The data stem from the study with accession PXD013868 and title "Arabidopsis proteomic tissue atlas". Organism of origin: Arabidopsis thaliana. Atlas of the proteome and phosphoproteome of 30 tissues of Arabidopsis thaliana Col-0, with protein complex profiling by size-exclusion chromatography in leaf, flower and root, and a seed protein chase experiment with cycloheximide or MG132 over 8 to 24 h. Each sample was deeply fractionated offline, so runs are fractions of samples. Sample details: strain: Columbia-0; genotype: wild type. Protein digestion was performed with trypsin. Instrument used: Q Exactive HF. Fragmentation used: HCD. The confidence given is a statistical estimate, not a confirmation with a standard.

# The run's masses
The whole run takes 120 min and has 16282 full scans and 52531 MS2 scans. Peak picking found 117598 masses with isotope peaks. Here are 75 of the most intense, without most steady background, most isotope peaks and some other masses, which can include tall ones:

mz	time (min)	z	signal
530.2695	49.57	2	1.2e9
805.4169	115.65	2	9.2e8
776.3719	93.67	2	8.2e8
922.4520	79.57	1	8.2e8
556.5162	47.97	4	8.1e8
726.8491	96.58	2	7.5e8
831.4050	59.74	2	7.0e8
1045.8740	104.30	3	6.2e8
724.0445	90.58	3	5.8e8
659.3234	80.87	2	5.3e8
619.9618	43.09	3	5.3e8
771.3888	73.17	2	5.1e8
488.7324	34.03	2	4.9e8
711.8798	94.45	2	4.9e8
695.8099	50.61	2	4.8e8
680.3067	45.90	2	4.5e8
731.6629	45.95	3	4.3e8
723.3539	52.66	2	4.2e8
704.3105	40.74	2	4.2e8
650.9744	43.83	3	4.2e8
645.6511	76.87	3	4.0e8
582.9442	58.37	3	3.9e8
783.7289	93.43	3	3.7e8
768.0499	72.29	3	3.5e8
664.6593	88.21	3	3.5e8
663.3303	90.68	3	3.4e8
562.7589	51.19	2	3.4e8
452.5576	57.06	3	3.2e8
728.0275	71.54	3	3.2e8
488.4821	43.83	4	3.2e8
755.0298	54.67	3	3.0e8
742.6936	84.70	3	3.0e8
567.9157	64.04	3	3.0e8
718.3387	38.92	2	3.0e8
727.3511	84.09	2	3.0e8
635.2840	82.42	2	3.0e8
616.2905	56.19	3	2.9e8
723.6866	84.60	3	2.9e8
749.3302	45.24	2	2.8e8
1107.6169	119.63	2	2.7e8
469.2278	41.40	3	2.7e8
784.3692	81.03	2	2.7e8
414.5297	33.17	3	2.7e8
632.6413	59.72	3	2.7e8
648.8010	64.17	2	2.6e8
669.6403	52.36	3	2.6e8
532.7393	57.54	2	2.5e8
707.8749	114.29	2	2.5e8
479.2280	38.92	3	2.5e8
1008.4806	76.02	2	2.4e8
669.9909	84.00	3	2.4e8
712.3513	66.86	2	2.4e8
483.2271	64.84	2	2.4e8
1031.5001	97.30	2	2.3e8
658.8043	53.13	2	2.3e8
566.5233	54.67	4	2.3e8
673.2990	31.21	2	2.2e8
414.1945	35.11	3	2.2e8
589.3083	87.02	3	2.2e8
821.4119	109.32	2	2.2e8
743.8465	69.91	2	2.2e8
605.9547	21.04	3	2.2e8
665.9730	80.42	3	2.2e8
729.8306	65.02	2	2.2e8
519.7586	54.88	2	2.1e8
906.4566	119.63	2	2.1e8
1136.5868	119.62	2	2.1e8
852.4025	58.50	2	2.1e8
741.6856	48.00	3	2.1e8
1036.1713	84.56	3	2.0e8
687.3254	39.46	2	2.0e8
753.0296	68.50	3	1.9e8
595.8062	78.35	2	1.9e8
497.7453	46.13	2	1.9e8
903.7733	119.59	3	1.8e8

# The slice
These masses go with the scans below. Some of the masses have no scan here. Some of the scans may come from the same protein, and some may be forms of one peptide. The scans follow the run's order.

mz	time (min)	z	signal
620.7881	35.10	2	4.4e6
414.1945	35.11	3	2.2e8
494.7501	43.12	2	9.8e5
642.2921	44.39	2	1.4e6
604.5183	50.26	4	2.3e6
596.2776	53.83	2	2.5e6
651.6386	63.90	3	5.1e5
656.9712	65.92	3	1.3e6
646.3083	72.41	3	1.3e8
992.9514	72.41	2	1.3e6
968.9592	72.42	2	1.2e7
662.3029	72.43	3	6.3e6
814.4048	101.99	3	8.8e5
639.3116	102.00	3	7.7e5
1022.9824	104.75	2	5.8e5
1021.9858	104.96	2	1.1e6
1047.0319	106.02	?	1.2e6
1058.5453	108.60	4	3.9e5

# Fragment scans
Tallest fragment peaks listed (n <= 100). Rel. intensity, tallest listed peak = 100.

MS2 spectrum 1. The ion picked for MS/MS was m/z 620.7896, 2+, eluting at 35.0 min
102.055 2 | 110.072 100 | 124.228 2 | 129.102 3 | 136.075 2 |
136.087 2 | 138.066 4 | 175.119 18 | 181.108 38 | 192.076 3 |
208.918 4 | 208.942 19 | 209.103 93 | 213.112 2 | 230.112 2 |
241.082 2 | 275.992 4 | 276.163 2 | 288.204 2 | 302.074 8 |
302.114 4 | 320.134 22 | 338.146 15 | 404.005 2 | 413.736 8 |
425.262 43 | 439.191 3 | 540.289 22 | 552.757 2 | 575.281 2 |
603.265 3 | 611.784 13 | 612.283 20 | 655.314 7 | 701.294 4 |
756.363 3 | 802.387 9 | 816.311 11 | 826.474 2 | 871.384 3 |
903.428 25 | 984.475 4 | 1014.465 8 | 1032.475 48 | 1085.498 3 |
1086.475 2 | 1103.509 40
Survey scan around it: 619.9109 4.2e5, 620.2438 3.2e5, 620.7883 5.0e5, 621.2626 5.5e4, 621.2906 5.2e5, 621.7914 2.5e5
Shortlist:
1. HAETFDDHLR, 99%
Protein: Diaminopimelate decarboxylase 1, chloroplastic (LYSA1, Q949X7) (or a close relative)
Peak annotations:
mz,ion
102.055,E immonium
110.072,H immonium
175.119,y1
181.108,a2
209.103,b2
288.204,y2
320.134,b3-18
338.146,b3
425.262,y3
439.191,b4
540.289,y4
611.784,prec-18^2+
612.283,prec-17^2+
655.314,y5
701.294,b6
802.387,y6
816.311,b7
903.428,y7
1014.465,y8-18
1032.475,y8
1085.498,y9-18
1086.475,y9-17
1103.509,y9

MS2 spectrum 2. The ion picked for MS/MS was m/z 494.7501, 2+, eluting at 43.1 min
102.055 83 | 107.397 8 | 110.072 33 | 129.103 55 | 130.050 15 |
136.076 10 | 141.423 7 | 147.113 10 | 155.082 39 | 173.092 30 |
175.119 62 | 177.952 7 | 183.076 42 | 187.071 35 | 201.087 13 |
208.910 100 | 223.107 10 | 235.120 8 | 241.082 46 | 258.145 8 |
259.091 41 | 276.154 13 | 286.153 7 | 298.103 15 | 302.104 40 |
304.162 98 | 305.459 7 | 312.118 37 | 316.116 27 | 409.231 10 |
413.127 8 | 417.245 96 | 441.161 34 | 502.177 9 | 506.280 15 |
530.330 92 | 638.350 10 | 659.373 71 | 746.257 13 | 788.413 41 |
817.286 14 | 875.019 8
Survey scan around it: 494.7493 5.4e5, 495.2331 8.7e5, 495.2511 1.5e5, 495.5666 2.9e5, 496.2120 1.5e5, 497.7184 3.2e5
Shortlist:
1. EAEELIER, 99%
Protein: Pentatricopeptide repeat-containing protein At5g46460, mitochondrial (PCMP-H49, Q9FHF9)
Peak annotations:
mz,ion
102.055,a1
173.092,a2
175.119,y1
183.076,b2-18
201.087,b2
241.082,int(EE-18)
259.091,int(EE)
286.153,y2-18
304.162,y2
312.118,b3-18
417.245,y3
441.161,b4-18
530.330,y4
659.373,y5
788.413,y6

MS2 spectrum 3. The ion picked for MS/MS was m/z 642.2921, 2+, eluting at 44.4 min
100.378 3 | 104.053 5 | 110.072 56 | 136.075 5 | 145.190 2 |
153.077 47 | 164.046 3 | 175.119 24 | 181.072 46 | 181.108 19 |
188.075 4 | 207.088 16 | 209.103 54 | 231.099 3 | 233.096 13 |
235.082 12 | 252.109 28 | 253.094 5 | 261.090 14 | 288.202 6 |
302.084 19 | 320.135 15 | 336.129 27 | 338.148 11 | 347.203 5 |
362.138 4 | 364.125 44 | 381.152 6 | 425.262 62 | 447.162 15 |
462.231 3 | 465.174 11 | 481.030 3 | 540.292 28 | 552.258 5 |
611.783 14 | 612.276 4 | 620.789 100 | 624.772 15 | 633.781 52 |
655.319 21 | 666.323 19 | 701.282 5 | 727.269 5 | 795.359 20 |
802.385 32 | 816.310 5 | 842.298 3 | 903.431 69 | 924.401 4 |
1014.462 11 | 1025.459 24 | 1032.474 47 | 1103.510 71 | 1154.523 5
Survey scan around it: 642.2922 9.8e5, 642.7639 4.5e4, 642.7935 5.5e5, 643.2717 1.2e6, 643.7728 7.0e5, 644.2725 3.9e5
Against scan 1, the neutral mass is about 43.01 Da heavier. The peaks in common include scan 1's y2, y3, y4, y5, y6, y7, y8 and y9. Shifted by that mass: that scan's b2 to 252.109, b3 to 381.152.
Shortlist:
1. (carb)-HAETFDDHLR, 80%
Protein: Diaminopimelate decarboxylase 1, chloroplastic (LYSA1, Q949X7) (or a close relative), if the peptide is right
Peak annotations:
mz,ion
110.072,H immonium
153.077,a1
175.119,y1
181.072,b1
231.099,int(ET)
252.109,b2
253.094,int(DH)
288.202,y2
381.152,b3
425.262,y3
540.292,y4
552.258,y9^2+
633.781,prec-17^2+
655.319,y5
802.385,y6
903.431,y7
1014.462,y8-18
1032.474,y8
1103.510,y9

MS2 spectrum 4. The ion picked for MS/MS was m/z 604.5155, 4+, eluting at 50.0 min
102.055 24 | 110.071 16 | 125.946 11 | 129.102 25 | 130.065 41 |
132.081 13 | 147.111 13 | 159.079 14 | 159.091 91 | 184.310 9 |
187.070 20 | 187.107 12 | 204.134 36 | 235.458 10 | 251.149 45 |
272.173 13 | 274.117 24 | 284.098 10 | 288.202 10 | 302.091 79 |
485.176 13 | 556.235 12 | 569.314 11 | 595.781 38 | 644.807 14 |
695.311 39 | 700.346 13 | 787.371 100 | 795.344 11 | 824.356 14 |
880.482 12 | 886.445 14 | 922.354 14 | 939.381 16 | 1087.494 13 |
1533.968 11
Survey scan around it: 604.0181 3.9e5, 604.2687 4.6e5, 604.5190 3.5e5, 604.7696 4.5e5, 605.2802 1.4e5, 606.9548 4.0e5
Shortlist:
1. IHEGSNGEDWNSNSVSMEHVGK picked at isotope +2, 75%
2. IHEGSNGEDWNSN(deam)SVSMEHVGK picked at isotope +1, 10%
3. IHEGSNGEDWN(deam)SNSVSMEHVGK picked at isotope +1, 10%
Protein: Uncharacterized protein (At1g19370, A0A654EG87)
Peak annotations, assuming the first:
mz,ion
102.055,E immonium
110.071,H immonium
129.102,y1-18
147.111,y1
159.091,W immonium
187.070,int(EG)
187.107,y2-17
204.134,y2
251.149,b2
569.314,y5
644.807,y12^2+
695.311,b7
700.346,y6
787.371,y7
795.344,y14^2+
824.356,b8
886.445,y8
922.354,b9-17
939.381,b9

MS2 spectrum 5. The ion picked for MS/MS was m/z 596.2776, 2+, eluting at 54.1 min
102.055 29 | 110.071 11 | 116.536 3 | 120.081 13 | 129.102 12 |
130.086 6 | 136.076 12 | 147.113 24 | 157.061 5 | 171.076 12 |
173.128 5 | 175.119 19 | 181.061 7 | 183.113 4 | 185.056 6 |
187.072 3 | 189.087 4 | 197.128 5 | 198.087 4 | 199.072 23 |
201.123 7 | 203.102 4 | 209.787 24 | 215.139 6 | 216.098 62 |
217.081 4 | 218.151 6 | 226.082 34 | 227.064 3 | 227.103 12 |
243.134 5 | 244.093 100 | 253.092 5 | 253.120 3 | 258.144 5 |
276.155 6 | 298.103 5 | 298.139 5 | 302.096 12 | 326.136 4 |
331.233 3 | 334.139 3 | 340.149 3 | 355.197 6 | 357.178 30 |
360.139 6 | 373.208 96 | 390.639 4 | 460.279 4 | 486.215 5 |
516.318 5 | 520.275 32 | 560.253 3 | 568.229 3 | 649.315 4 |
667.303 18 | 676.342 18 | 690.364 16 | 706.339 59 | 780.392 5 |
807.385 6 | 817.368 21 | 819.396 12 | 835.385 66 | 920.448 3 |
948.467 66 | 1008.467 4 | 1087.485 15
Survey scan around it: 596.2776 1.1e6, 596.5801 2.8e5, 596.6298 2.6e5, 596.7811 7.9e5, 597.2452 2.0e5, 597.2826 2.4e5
Shortlist:
1. NELEGEFPEK, 99%
Protein: Probable LRR receptor-like serine/threonine-protein kinase IRK (IRK, Q9LY03)
Peak annotations:
mz,ion
102.055,E immonium
120.081,F immonium
129.102,y1-18
130.086,y1-17
147.113,y1
187.072,int(EG)
215.139,int(EL-28)
216.098,a2
226.082,b2-18
227.064,b2-17
227.103,int(PE)
243.134,int(EL)
244.093,b2
258.144,y2-18
276.155,y2
334.139,int(GEF)
340.149,b3-17
355.197,y3-18
357.178,b3
373.208,y3
486.215,b4
520.275,y4
649.315,y5
706.339,y6
817.368,y7-18
835.385,y7
948.467,y8
Another precursor seems to contribute: VVHDSELSTETEEIAK (3+), giving y2 218.151, y3 331.233, y4 460.279, b6 667.303, y6 690.364, b7 780.392

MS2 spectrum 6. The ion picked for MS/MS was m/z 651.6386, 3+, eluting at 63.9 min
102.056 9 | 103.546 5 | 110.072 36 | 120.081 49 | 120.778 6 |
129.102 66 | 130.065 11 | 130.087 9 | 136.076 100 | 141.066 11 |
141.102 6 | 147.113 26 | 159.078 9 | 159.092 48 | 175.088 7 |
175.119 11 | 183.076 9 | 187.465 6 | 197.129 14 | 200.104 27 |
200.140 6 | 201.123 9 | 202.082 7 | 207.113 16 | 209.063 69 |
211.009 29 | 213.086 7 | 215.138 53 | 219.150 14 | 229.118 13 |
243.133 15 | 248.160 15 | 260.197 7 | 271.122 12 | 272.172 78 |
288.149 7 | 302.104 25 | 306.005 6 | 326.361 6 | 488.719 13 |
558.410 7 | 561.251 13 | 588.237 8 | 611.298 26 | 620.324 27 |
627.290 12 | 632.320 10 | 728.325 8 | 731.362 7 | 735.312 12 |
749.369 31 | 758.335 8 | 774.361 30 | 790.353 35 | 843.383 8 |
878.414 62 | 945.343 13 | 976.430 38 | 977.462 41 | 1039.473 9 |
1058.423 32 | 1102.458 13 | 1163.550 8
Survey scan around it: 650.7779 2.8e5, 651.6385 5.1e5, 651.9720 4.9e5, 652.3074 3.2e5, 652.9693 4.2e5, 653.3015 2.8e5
Shortlist:
1. M(ox)RPPEYWVEEDGSITK, 95%
Protein: Diaminopimelate decarboxylase 1, chloroplastic (LYSA1, Q949X7) (or a close relative)
Peak annotations:
mz,ion
102.056,E immonium
129.102,y1-18
130.087,y1-17
136.076,Y immonium
147.113,y1
159.092,W immonium
248.160,y2
488.719,b7^2+
620.324,y6
627.290,b5
728.325,y12^2+
731.362,y7-18
749.369,y7
790.353,b6
878.414,y8
976.430,b7
977.462,y9
1163.550,y10

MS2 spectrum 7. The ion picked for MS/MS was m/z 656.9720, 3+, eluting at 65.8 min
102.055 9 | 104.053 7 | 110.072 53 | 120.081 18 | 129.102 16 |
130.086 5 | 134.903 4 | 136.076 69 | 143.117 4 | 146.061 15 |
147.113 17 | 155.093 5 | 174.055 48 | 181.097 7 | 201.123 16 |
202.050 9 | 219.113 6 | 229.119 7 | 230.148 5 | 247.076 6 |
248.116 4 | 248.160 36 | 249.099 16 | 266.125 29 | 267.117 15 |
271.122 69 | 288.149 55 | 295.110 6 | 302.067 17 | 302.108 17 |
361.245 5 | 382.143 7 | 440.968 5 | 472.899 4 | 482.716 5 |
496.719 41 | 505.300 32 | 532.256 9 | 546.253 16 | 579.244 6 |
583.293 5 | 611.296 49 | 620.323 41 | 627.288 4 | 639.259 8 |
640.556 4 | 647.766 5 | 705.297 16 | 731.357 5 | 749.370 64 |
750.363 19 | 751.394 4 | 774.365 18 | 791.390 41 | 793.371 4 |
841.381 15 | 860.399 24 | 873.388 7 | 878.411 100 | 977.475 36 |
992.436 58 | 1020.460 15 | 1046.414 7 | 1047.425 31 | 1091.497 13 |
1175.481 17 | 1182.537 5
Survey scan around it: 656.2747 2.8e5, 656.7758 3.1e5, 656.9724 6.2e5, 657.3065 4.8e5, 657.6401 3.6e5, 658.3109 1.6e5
Against scan 6, the neutral mass is about 16.00 Da heavier. The peaks in common include that scan's y1, y2, y6, y7, y8 and y9. Moved by the same mass, divided by the ion's charge: scan 6's b7 to 992.436, b7^2+ to 496.719.
Shortlist:
1. MRPPEYW(diox)VEEDGSITK, 90%
Protein: Diaminopimelate decarboxylase 1, chloroplastic (LYSA1, Q949X7) (or a close relative)
Peak annotations:
mz,ion
102.055,E immonium
104.053,M immonium
129.102,y1-18
130.086,y1-17
136.076,Y immonium
147.113,y1
201.123,int(SI)
229.119,int(VE)
230.148,y2-18
248.160,y2
271.122,b2-17
288.149,b2
361.245,y3
382.143,int(YW(diox))
496.719,b7^2+
505.300,y5
546.253,b8^2+
611.296,b5
620.323,y6
731.357,y7-18
749.370,y7
774.365,b6
841.381,y14^2+
860.399,y8-18
878.411,y8
977.475,y9
992.436,b7
1091.497,b8

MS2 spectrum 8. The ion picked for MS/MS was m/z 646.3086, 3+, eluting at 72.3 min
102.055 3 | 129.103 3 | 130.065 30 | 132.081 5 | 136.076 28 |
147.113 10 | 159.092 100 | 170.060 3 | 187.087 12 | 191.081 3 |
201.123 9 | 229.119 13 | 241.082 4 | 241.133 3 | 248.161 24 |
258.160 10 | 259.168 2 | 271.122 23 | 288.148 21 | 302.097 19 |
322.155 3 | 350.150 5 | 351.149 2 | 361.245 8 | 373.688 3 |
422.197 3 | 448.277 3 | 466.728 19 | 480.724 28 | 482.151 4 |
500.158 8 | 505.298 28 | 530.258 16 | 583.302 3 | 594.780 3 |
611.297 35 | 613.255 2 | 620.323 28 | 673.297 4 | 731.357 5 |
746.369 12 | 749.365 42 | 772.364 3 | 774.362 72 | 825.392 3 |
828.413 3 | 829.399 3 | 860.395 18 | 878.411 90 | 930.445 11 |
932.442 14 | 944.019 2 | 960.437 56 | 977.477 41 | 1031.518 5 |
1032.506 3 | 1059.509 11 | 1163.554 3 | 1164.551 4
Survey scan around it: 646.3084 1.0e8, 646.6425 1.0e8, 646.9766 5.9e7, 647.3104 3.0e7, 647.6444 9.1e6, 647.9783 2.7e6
Against scan 6, this peptide measures about 15.99 Da lighter. Shared peaks include that scan's y1, y2, y6, y7, y8, y9 and y10. Shifted by that mass, divided by the ion's charge: scan 6's b5 to 611.297, b6 to 774.362, b7 to 960.437, b7^2+ to 480.724.
Shortlist:
1. MRPPEYWVEEDGSITK, 99%
Protein: Diaminopimelate decarboxylase 1, chloroplastic (LYSA1, Q949X7) (or a close relative)
Peak annotations:
mz,ion
102.055,E immonium
129.103,y1-18
136.076,Y immonium
147.113,y1
159.092,W immonium
201.123,int(SI)
229.119,int(VE)
248.161,y2
271.122,b2-17
288.148,b2
302.097,int(EDG)
322.155,int(YW-28)
350.150,int(YW)
361.245,y3
448.277,y4
480.724,b7^2+
505.298,y5
530.258,b8^2+
583.302,a5
594.780,b9^2+
611.297,b5
620.323,y6
673.297,int(PPEYW)
731.357,y7-18
746.369,a6
749.365,y7
772.364,int(PPEYWV)
774.362,b6
825.392,y14^2+
860.395,y8-18
878.411,y8
932.442,a7
960.437,b7
977.477,y9
1031.518,a8
1059.509,b8
1163.554,y10
1164.551,y10 M+1

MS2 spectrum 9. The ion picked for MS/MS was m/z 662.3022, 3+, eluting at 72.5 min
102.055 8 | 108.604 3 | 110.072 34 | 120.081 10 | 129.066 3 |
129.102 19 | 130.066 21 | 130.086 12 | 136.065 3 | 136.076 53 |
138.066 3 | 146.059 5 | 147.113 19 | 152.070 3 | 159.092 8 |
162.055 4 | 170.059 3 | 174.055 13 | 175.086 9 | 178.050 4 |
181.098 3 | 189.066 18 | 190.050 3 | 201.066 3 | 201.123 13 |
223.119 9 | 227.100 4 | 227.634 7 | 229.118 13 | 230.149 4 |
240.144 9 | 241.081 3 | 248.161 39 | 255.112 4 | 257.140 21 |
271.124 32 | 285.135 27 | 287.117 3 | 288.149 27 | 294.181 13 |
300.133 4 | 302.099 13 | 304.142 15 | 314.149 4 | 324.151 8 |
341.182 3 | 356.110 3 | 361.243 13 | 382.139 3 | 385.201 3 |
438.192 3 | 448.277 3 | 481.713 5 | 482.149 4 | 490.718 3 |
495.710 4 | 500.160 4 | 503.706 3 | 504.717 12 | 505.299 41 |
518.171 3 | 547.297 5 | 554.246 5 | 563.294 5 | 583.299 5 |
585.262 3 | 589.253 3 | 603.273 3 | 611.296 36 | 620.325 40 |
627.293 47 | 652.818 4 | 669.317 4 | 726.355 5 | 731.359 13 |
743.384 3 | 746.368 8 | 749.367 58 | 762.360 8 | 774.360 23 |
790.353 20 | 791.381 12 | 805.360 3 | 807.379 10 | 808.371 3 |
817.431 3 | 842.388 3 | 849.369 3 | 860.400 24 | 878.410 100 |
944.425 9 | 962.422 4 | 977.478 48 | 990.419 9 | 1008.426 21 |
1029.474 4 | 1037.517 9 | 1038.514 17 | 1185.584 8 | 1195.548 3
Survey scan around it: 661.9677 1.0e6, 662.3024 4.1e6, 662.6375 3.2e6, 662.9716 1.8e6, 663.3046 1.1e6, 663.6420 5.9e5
Compared with scan 7, the neutral mass is about 15.99 Da heavier. Shared peaks include scan 7's y1, y2, y3, y5, y6, y7, y8 and y9. Moved by the same mass, divided by the ion's charge: that scan's b2 to 304.142, b5 to 627.293, b6 to 790.353, b7 to 1008.426, b7^2+ to 504.717.
Shortlist:
1. M(ox)RPPEYW(diox)VEEDGSITK, 85%
Protein: Diaminopimelate decarboxylase 1, chloroplastic (LYSA1, Q949X7) (or a close relative)
Peak annotations:
mz,ion
102.055,E immonium
129.102,y1-18
130.086,y1-17
136.076,Y immonium
147.113,y1
159.092,W immonium
201.123,int(SI)
229.118,int(VE)
230.149,y2-18
240.144,b2-64
248.161,y2
287.117,b2-17
302.099,int(EDG)
304.142,b2
314.149,b5^2+
361.243,y3
382.139,int(YW(diox))
448.277,y4
495.710,b7-18^2+
504.717,b7^2+
505.299,y5
554.246,b8^2+
563.294,b5-64
620.325,y6
627.293,b5
726.355,b6-64
731.359,y7-18
749.367,y7
762.360,a6
790.353,b6
860.400,y8-18
878.410,y8
944.425,b7-64
977.478,y9
990.419,b7-18
1008.426,b7
1195.548,y10

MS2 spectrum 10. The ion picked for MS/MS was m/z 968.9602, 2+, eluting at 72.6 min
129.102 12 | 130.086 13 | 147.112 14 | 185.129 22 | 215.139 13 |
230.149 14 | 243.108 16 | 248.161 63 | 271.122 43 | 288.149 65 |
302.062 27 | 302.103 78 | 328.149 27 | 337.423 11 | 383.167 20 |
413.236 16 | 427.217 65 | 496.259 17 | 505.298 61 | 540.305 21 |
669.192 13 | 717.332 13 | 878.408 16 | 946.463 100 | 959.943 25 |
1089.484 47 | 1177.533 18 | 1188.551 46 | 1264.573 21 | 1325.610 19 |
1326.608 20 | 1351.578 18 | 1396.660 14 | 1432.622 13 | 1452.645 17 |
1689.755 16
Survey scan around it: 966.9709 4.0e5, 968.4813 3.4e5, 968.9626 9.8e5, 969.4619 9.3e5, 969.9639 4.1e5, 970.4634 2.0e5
The same neutral mass as scan 8, in a different charge state and at about the same time. Shared peaks include that scan's b2, y1, y2, y5 and y8.
Shortlist:
1. MRPPEYWVEEDGSITK, 90%
Protein: Diaminopimelate decarboxylase 1, chloroplastic (LYSA1, Q949X7) (or a close relative)
Peak annotations:
mz,ion
129.102,y1-18
130.086,y1-17
147.112,y1
230.149,y2-18
248.161,y2
271.122,b2-17
288.149,b2
505.298,y5
878.408,y8
1188.551,b9
1326.608,y11
1432.622,b11
1689.755,b14

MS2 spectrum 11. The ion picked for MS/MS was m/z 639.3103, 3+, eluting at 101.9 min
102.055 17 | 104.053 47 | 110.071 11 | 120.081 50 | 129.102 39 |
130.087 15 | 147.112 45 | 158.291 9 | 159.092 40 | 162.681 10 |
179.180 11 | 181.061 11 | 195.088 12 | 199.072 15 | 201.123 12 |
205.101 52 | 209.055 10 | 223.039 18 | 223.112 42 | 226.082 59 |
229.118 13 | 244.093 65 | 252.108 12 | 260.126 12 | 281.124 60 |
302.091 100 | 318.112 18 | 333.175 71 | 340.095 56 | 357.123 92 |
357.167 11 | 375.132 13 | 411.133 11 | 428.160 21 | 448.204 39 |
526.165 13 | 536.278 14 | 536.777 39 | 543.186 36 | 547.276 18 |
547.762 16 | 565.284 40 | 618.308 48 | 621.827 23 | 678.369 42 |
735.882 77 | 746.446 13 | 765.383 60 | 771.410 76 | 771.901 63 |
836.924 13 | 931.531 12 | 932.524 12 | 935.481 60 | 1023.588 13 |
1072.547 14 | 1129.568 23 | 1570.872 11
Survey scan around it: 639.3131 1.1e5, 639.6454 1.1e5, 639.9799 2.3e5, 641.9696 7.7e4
Shortlist:
1. ENMADLLGHGIFAVDGEK, 99%
Protein: At2g45510 (CYP704A2, O64631)
Peak annotations:
mz,ion
102.055,a1
104.053,M immonium
110.071,H immonium
120.081,F immonium
129.102,y1-18
130.087,y1-17
147.112,y1
195.088,int(GH)
201.123,int(DL-28)
226.082,b2-18
229.118,int(DL)
244.093,b2
252.108,int(GHG)
318.112,int(MAD)
333.175,y3
357.123,b3-18
375.132,b3
428.160,b4-18
448.204,y4
536.777,y10^2+
543.186,b5-18
547.276,y5
565.284,y11^2+
618.308,y6
621.827,y12^2+
678.369,y13^2+
735.882,y14^2+
765.383,y7
771.410,y15^2+
836.924,y16^2+
935.481,y9
1072.547,y10
1129.568,y11

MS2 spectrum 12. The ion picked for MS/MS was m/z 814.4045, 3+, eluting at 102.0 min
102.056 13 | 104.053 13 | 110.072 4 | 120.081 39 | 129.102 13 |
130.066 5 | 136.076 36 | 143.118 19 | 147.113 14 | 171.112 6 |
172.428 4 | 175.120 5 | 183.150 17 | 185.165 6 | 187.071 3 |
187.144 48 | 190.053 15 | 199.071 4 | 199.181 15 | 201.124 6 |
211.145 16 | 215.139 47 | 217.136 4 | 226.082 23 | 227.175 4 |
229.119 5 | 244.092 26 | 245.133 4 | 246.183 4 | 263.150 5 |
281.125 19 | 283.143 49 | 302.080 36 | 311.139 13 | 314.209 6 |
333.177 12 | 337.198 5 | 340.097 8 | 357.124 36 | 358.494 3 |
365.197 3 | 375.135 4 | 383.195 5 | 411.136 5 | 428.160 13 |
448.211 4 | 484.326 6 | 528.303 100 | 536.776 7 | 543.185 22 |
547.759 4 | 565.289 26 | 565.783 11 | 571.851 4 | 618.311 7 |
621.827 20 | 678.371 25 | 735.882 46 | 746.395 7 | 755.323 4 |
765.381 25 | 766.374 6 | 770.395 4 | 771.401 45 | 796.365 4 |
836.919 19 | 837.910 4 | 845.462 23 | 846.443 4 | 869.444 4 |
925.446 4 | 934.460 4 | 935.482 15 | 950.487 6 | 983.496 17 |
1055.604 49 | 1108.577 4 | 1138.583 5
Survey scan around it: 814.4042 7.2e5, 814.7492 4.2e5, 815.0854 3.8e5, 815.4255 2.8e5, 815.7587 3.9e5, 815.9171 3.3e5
Shortlist:
1. GHSSRENMADLLGHGIFAVDGEK picked at isotope +1, 85%
2. GHSSREN(deam)MADLLGHGIFAVDGEK, 5%
Protein: At2g45510 (CYP704A2, O64631)
Peak annotations, assuming the first:
mz,ion
102.056,E immonium
104.053,M immonium
110.072,H immonium
120.081,F immonium
129.102,y1-18
130.066,y2-17^2+
147.113,y1
333.177,y3
357.124,int(ENM-18)
365.197,int(LGHG)
375.135,int(ENM)
383.195,y7^2+
448.211,y4
536.776,y10^2+
565.289,y11^2+
618.311,y6
621.827,y12^2+
678.371,y13^2+
735.882,y14^2+
765.381,y7
771.401,y15^2+
836.919,y16^2+
935.482,y9

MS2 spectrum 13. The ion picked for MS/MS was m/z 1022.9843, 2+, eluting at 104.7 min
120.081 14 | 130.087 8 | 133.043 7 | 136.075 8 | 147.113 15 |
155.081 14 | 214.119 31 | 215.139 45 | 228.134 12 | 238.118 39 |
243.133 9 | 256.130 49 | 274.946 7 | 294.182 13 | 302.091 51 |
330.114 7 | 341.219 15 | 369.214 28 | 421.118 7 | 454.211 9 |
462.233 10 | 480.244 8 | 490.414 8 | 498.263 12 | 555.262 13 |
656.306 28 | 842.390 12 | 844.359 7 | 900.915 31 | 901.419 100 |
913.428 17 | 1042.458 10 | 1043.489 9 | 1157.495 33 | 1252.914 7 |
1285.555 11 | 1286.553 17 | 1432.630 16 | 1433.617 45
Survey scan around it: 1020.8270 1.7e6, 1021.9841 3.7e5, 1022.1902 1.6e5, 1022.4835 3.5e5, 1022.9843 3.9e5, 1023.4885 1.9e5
Shortlist:
1. ELPGTLFQDEAWTTC(cam)FK picked at isotope +2, 99%
Protein: F20B24.10 (Q9SGY3)
Peak annotations:
mz,ion
120.081,F immonium
130.087,y1-17
133.043,C(cam) immonium
147.113,y1
215.139,a2
238.118,int(PGT-18)
243.133,b2
256.130,int(PGT)
294.182,y2
369.214,int(LPGT)
454.211,y3
480.244,b5-18
498.263,b5
555.262,y4
656.306,y5
842.390,y6
900.915,y15^2+
901.419,y15^2+ M+1
913.428,y7
1042.458,y8
1157.495,y9
1285.555,y10
1286.553,y10 M+1
1432.630,y11

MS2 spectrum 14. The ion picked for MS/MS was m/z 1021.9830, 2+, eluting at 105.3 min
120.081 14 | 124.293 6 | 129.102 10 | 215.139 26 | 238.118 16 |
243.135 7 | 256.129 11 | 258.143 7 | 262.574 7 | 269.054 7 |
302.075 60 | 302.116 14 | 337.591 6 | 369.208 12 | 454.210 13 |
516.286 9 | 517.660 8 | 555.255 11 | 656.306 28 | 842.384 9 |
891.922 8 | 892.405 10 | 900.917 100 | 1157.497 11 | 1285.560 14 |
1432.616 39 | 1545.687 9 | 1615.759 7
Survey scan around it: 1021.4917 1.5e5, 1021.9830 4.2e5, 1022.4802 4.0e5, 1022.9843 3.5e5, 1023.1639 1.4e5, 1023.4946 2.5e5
Shortlist:
1. ELPGTLFQDEAWTTC(cam)FK, 99%
Protein: F20B24.10 (Q9SGY3)
Peak annotations:
mz,ion
120.081,F immonium
129.102,y1-18
215.139,a2
238.118,int(PGT-18)
243.135,b2
256.129,int(PGT)
454.210,y3
555.255,y4
656.306,y5
842.384,y6
891.922,y15-18^2+
892.405,y15-17^2+
900.917,y15^2+
1157.497,y9
1285.560,y10
1432.616,y11
1545.687,y12

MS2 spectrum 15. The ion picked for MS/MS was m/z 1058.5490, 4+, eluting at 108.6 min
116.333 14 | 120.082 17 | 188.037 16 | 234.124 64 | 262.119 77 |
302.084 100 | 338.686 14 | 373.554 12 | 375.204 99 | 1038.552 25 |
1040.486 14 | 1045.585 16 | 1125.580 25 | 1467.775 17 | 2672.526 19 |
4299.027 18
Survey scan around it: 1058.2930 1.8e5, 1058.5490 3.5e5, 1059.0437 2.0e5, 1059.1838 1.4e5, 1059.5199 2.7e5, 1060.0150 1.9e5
Shortlist:
1. NFIVIDGSM(ox)AELIRPSLYDAYQHIELVSPPPAEAEVTK picked at isotope +2, 60%
Protein: Diaminopimelate decarboxylase 1, chloroplastic (LYSA1, Q949X7), if the peptide is right
Peak annotations:
mz,ion
120.082,F immonium
234.124,a2
262.119,b2
338.686,y6^2+
375.204,b3
1038.552,y10
1125.580,y11

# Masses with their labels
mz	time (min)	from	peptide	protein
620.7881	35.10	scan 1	HAETFDDHLR	LYSA1 (or a close relative)
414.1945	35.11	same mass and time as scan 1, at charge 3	HAETFDDHLR	LYSA1 (or a close relative)
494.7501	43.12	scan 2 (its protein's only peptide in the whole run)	EAEELIER	PCMP-H49 (rests on one peptide)
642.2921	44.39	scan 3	(carb)-HAETFDDHLR (uncertain)	LYSA1 (or a close relative), if the peptide is right
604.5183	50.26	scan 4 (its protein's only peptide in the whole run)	IHEGSNGEDWNSNSVSMEHVGK picked at isotope +2 (uncertain)	Uncharacterized protein (A0A654EG87) (rests on one peptide)
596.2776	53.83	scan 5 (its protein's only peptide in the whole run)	NELEGEFPEK	IRK (rests on one peptide)
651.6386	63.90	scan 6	M(ox)RPPEYWVEEDGSITK	LYSA1 (or a close relative)
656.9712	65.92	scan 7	MRPPEYW(diox)VEEDGSITK	LYSA1 (or a close relative)
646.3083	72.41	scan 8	MRPPEYWVEEDGSITK	LYSA1 (or a close relative)
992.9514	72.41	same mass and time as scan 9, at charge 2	M(ox)RPPEYW(diox)VEEDGSITK	LYSA1 (or a close relative)
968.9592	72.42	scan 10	MRPPEYWVEEDGSITK	LYSA1 (or a close relative)
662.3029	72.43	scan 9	M(ox)RPPEYW(diox)VEEDGSITK	LYSA1 (or a close relative)
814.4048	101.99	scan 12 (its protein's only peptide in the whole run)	GHSSRENMADLLGHGIFAVDGEK picked at isotope +1	CYP704A2 (rests on one peptide)
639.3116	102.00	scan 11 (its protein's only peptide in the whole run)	ENMADLLGHGIFAVDGEK	CYP704A2 (rests on one peptide)
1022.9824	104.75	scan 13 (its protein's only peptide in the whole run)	ELPGTLFQDEAWTTC(cam)FK picked at isotope +2	F20B24.10 (Q9SGY3) (rests on one peptide)
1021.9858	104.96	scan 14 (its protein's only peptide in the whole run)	ELPGTLFQDEAWTTC(cam)FK	F20B24.10 (Q9SGY3) (rests on one peptide)
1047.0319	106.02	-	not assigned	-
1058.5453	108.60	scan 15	NFIVIDGSM(ox)AELIRPSLYDAYQHIELVSPPPAEAEVTK picked at isotope +2 (uncertain)	LYSA1, if the peptide is right

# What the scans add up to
- Scans 1, 6, 7, 8, 9 and 10: 2 peptides of Diaminopimelate decarboxylase 1, chloroplastic (LYSA1, Q949X7). These scans cover residues 452-467 and 470-479 of its 484 residues. Each could also come from a close relative. Scans 3 and 15 may belong here too.
- Scans 11 and 12: 2 peptides of At2g45510 (CYP704A2, O64631). These scans cover residues 103-125 of its 511 residues.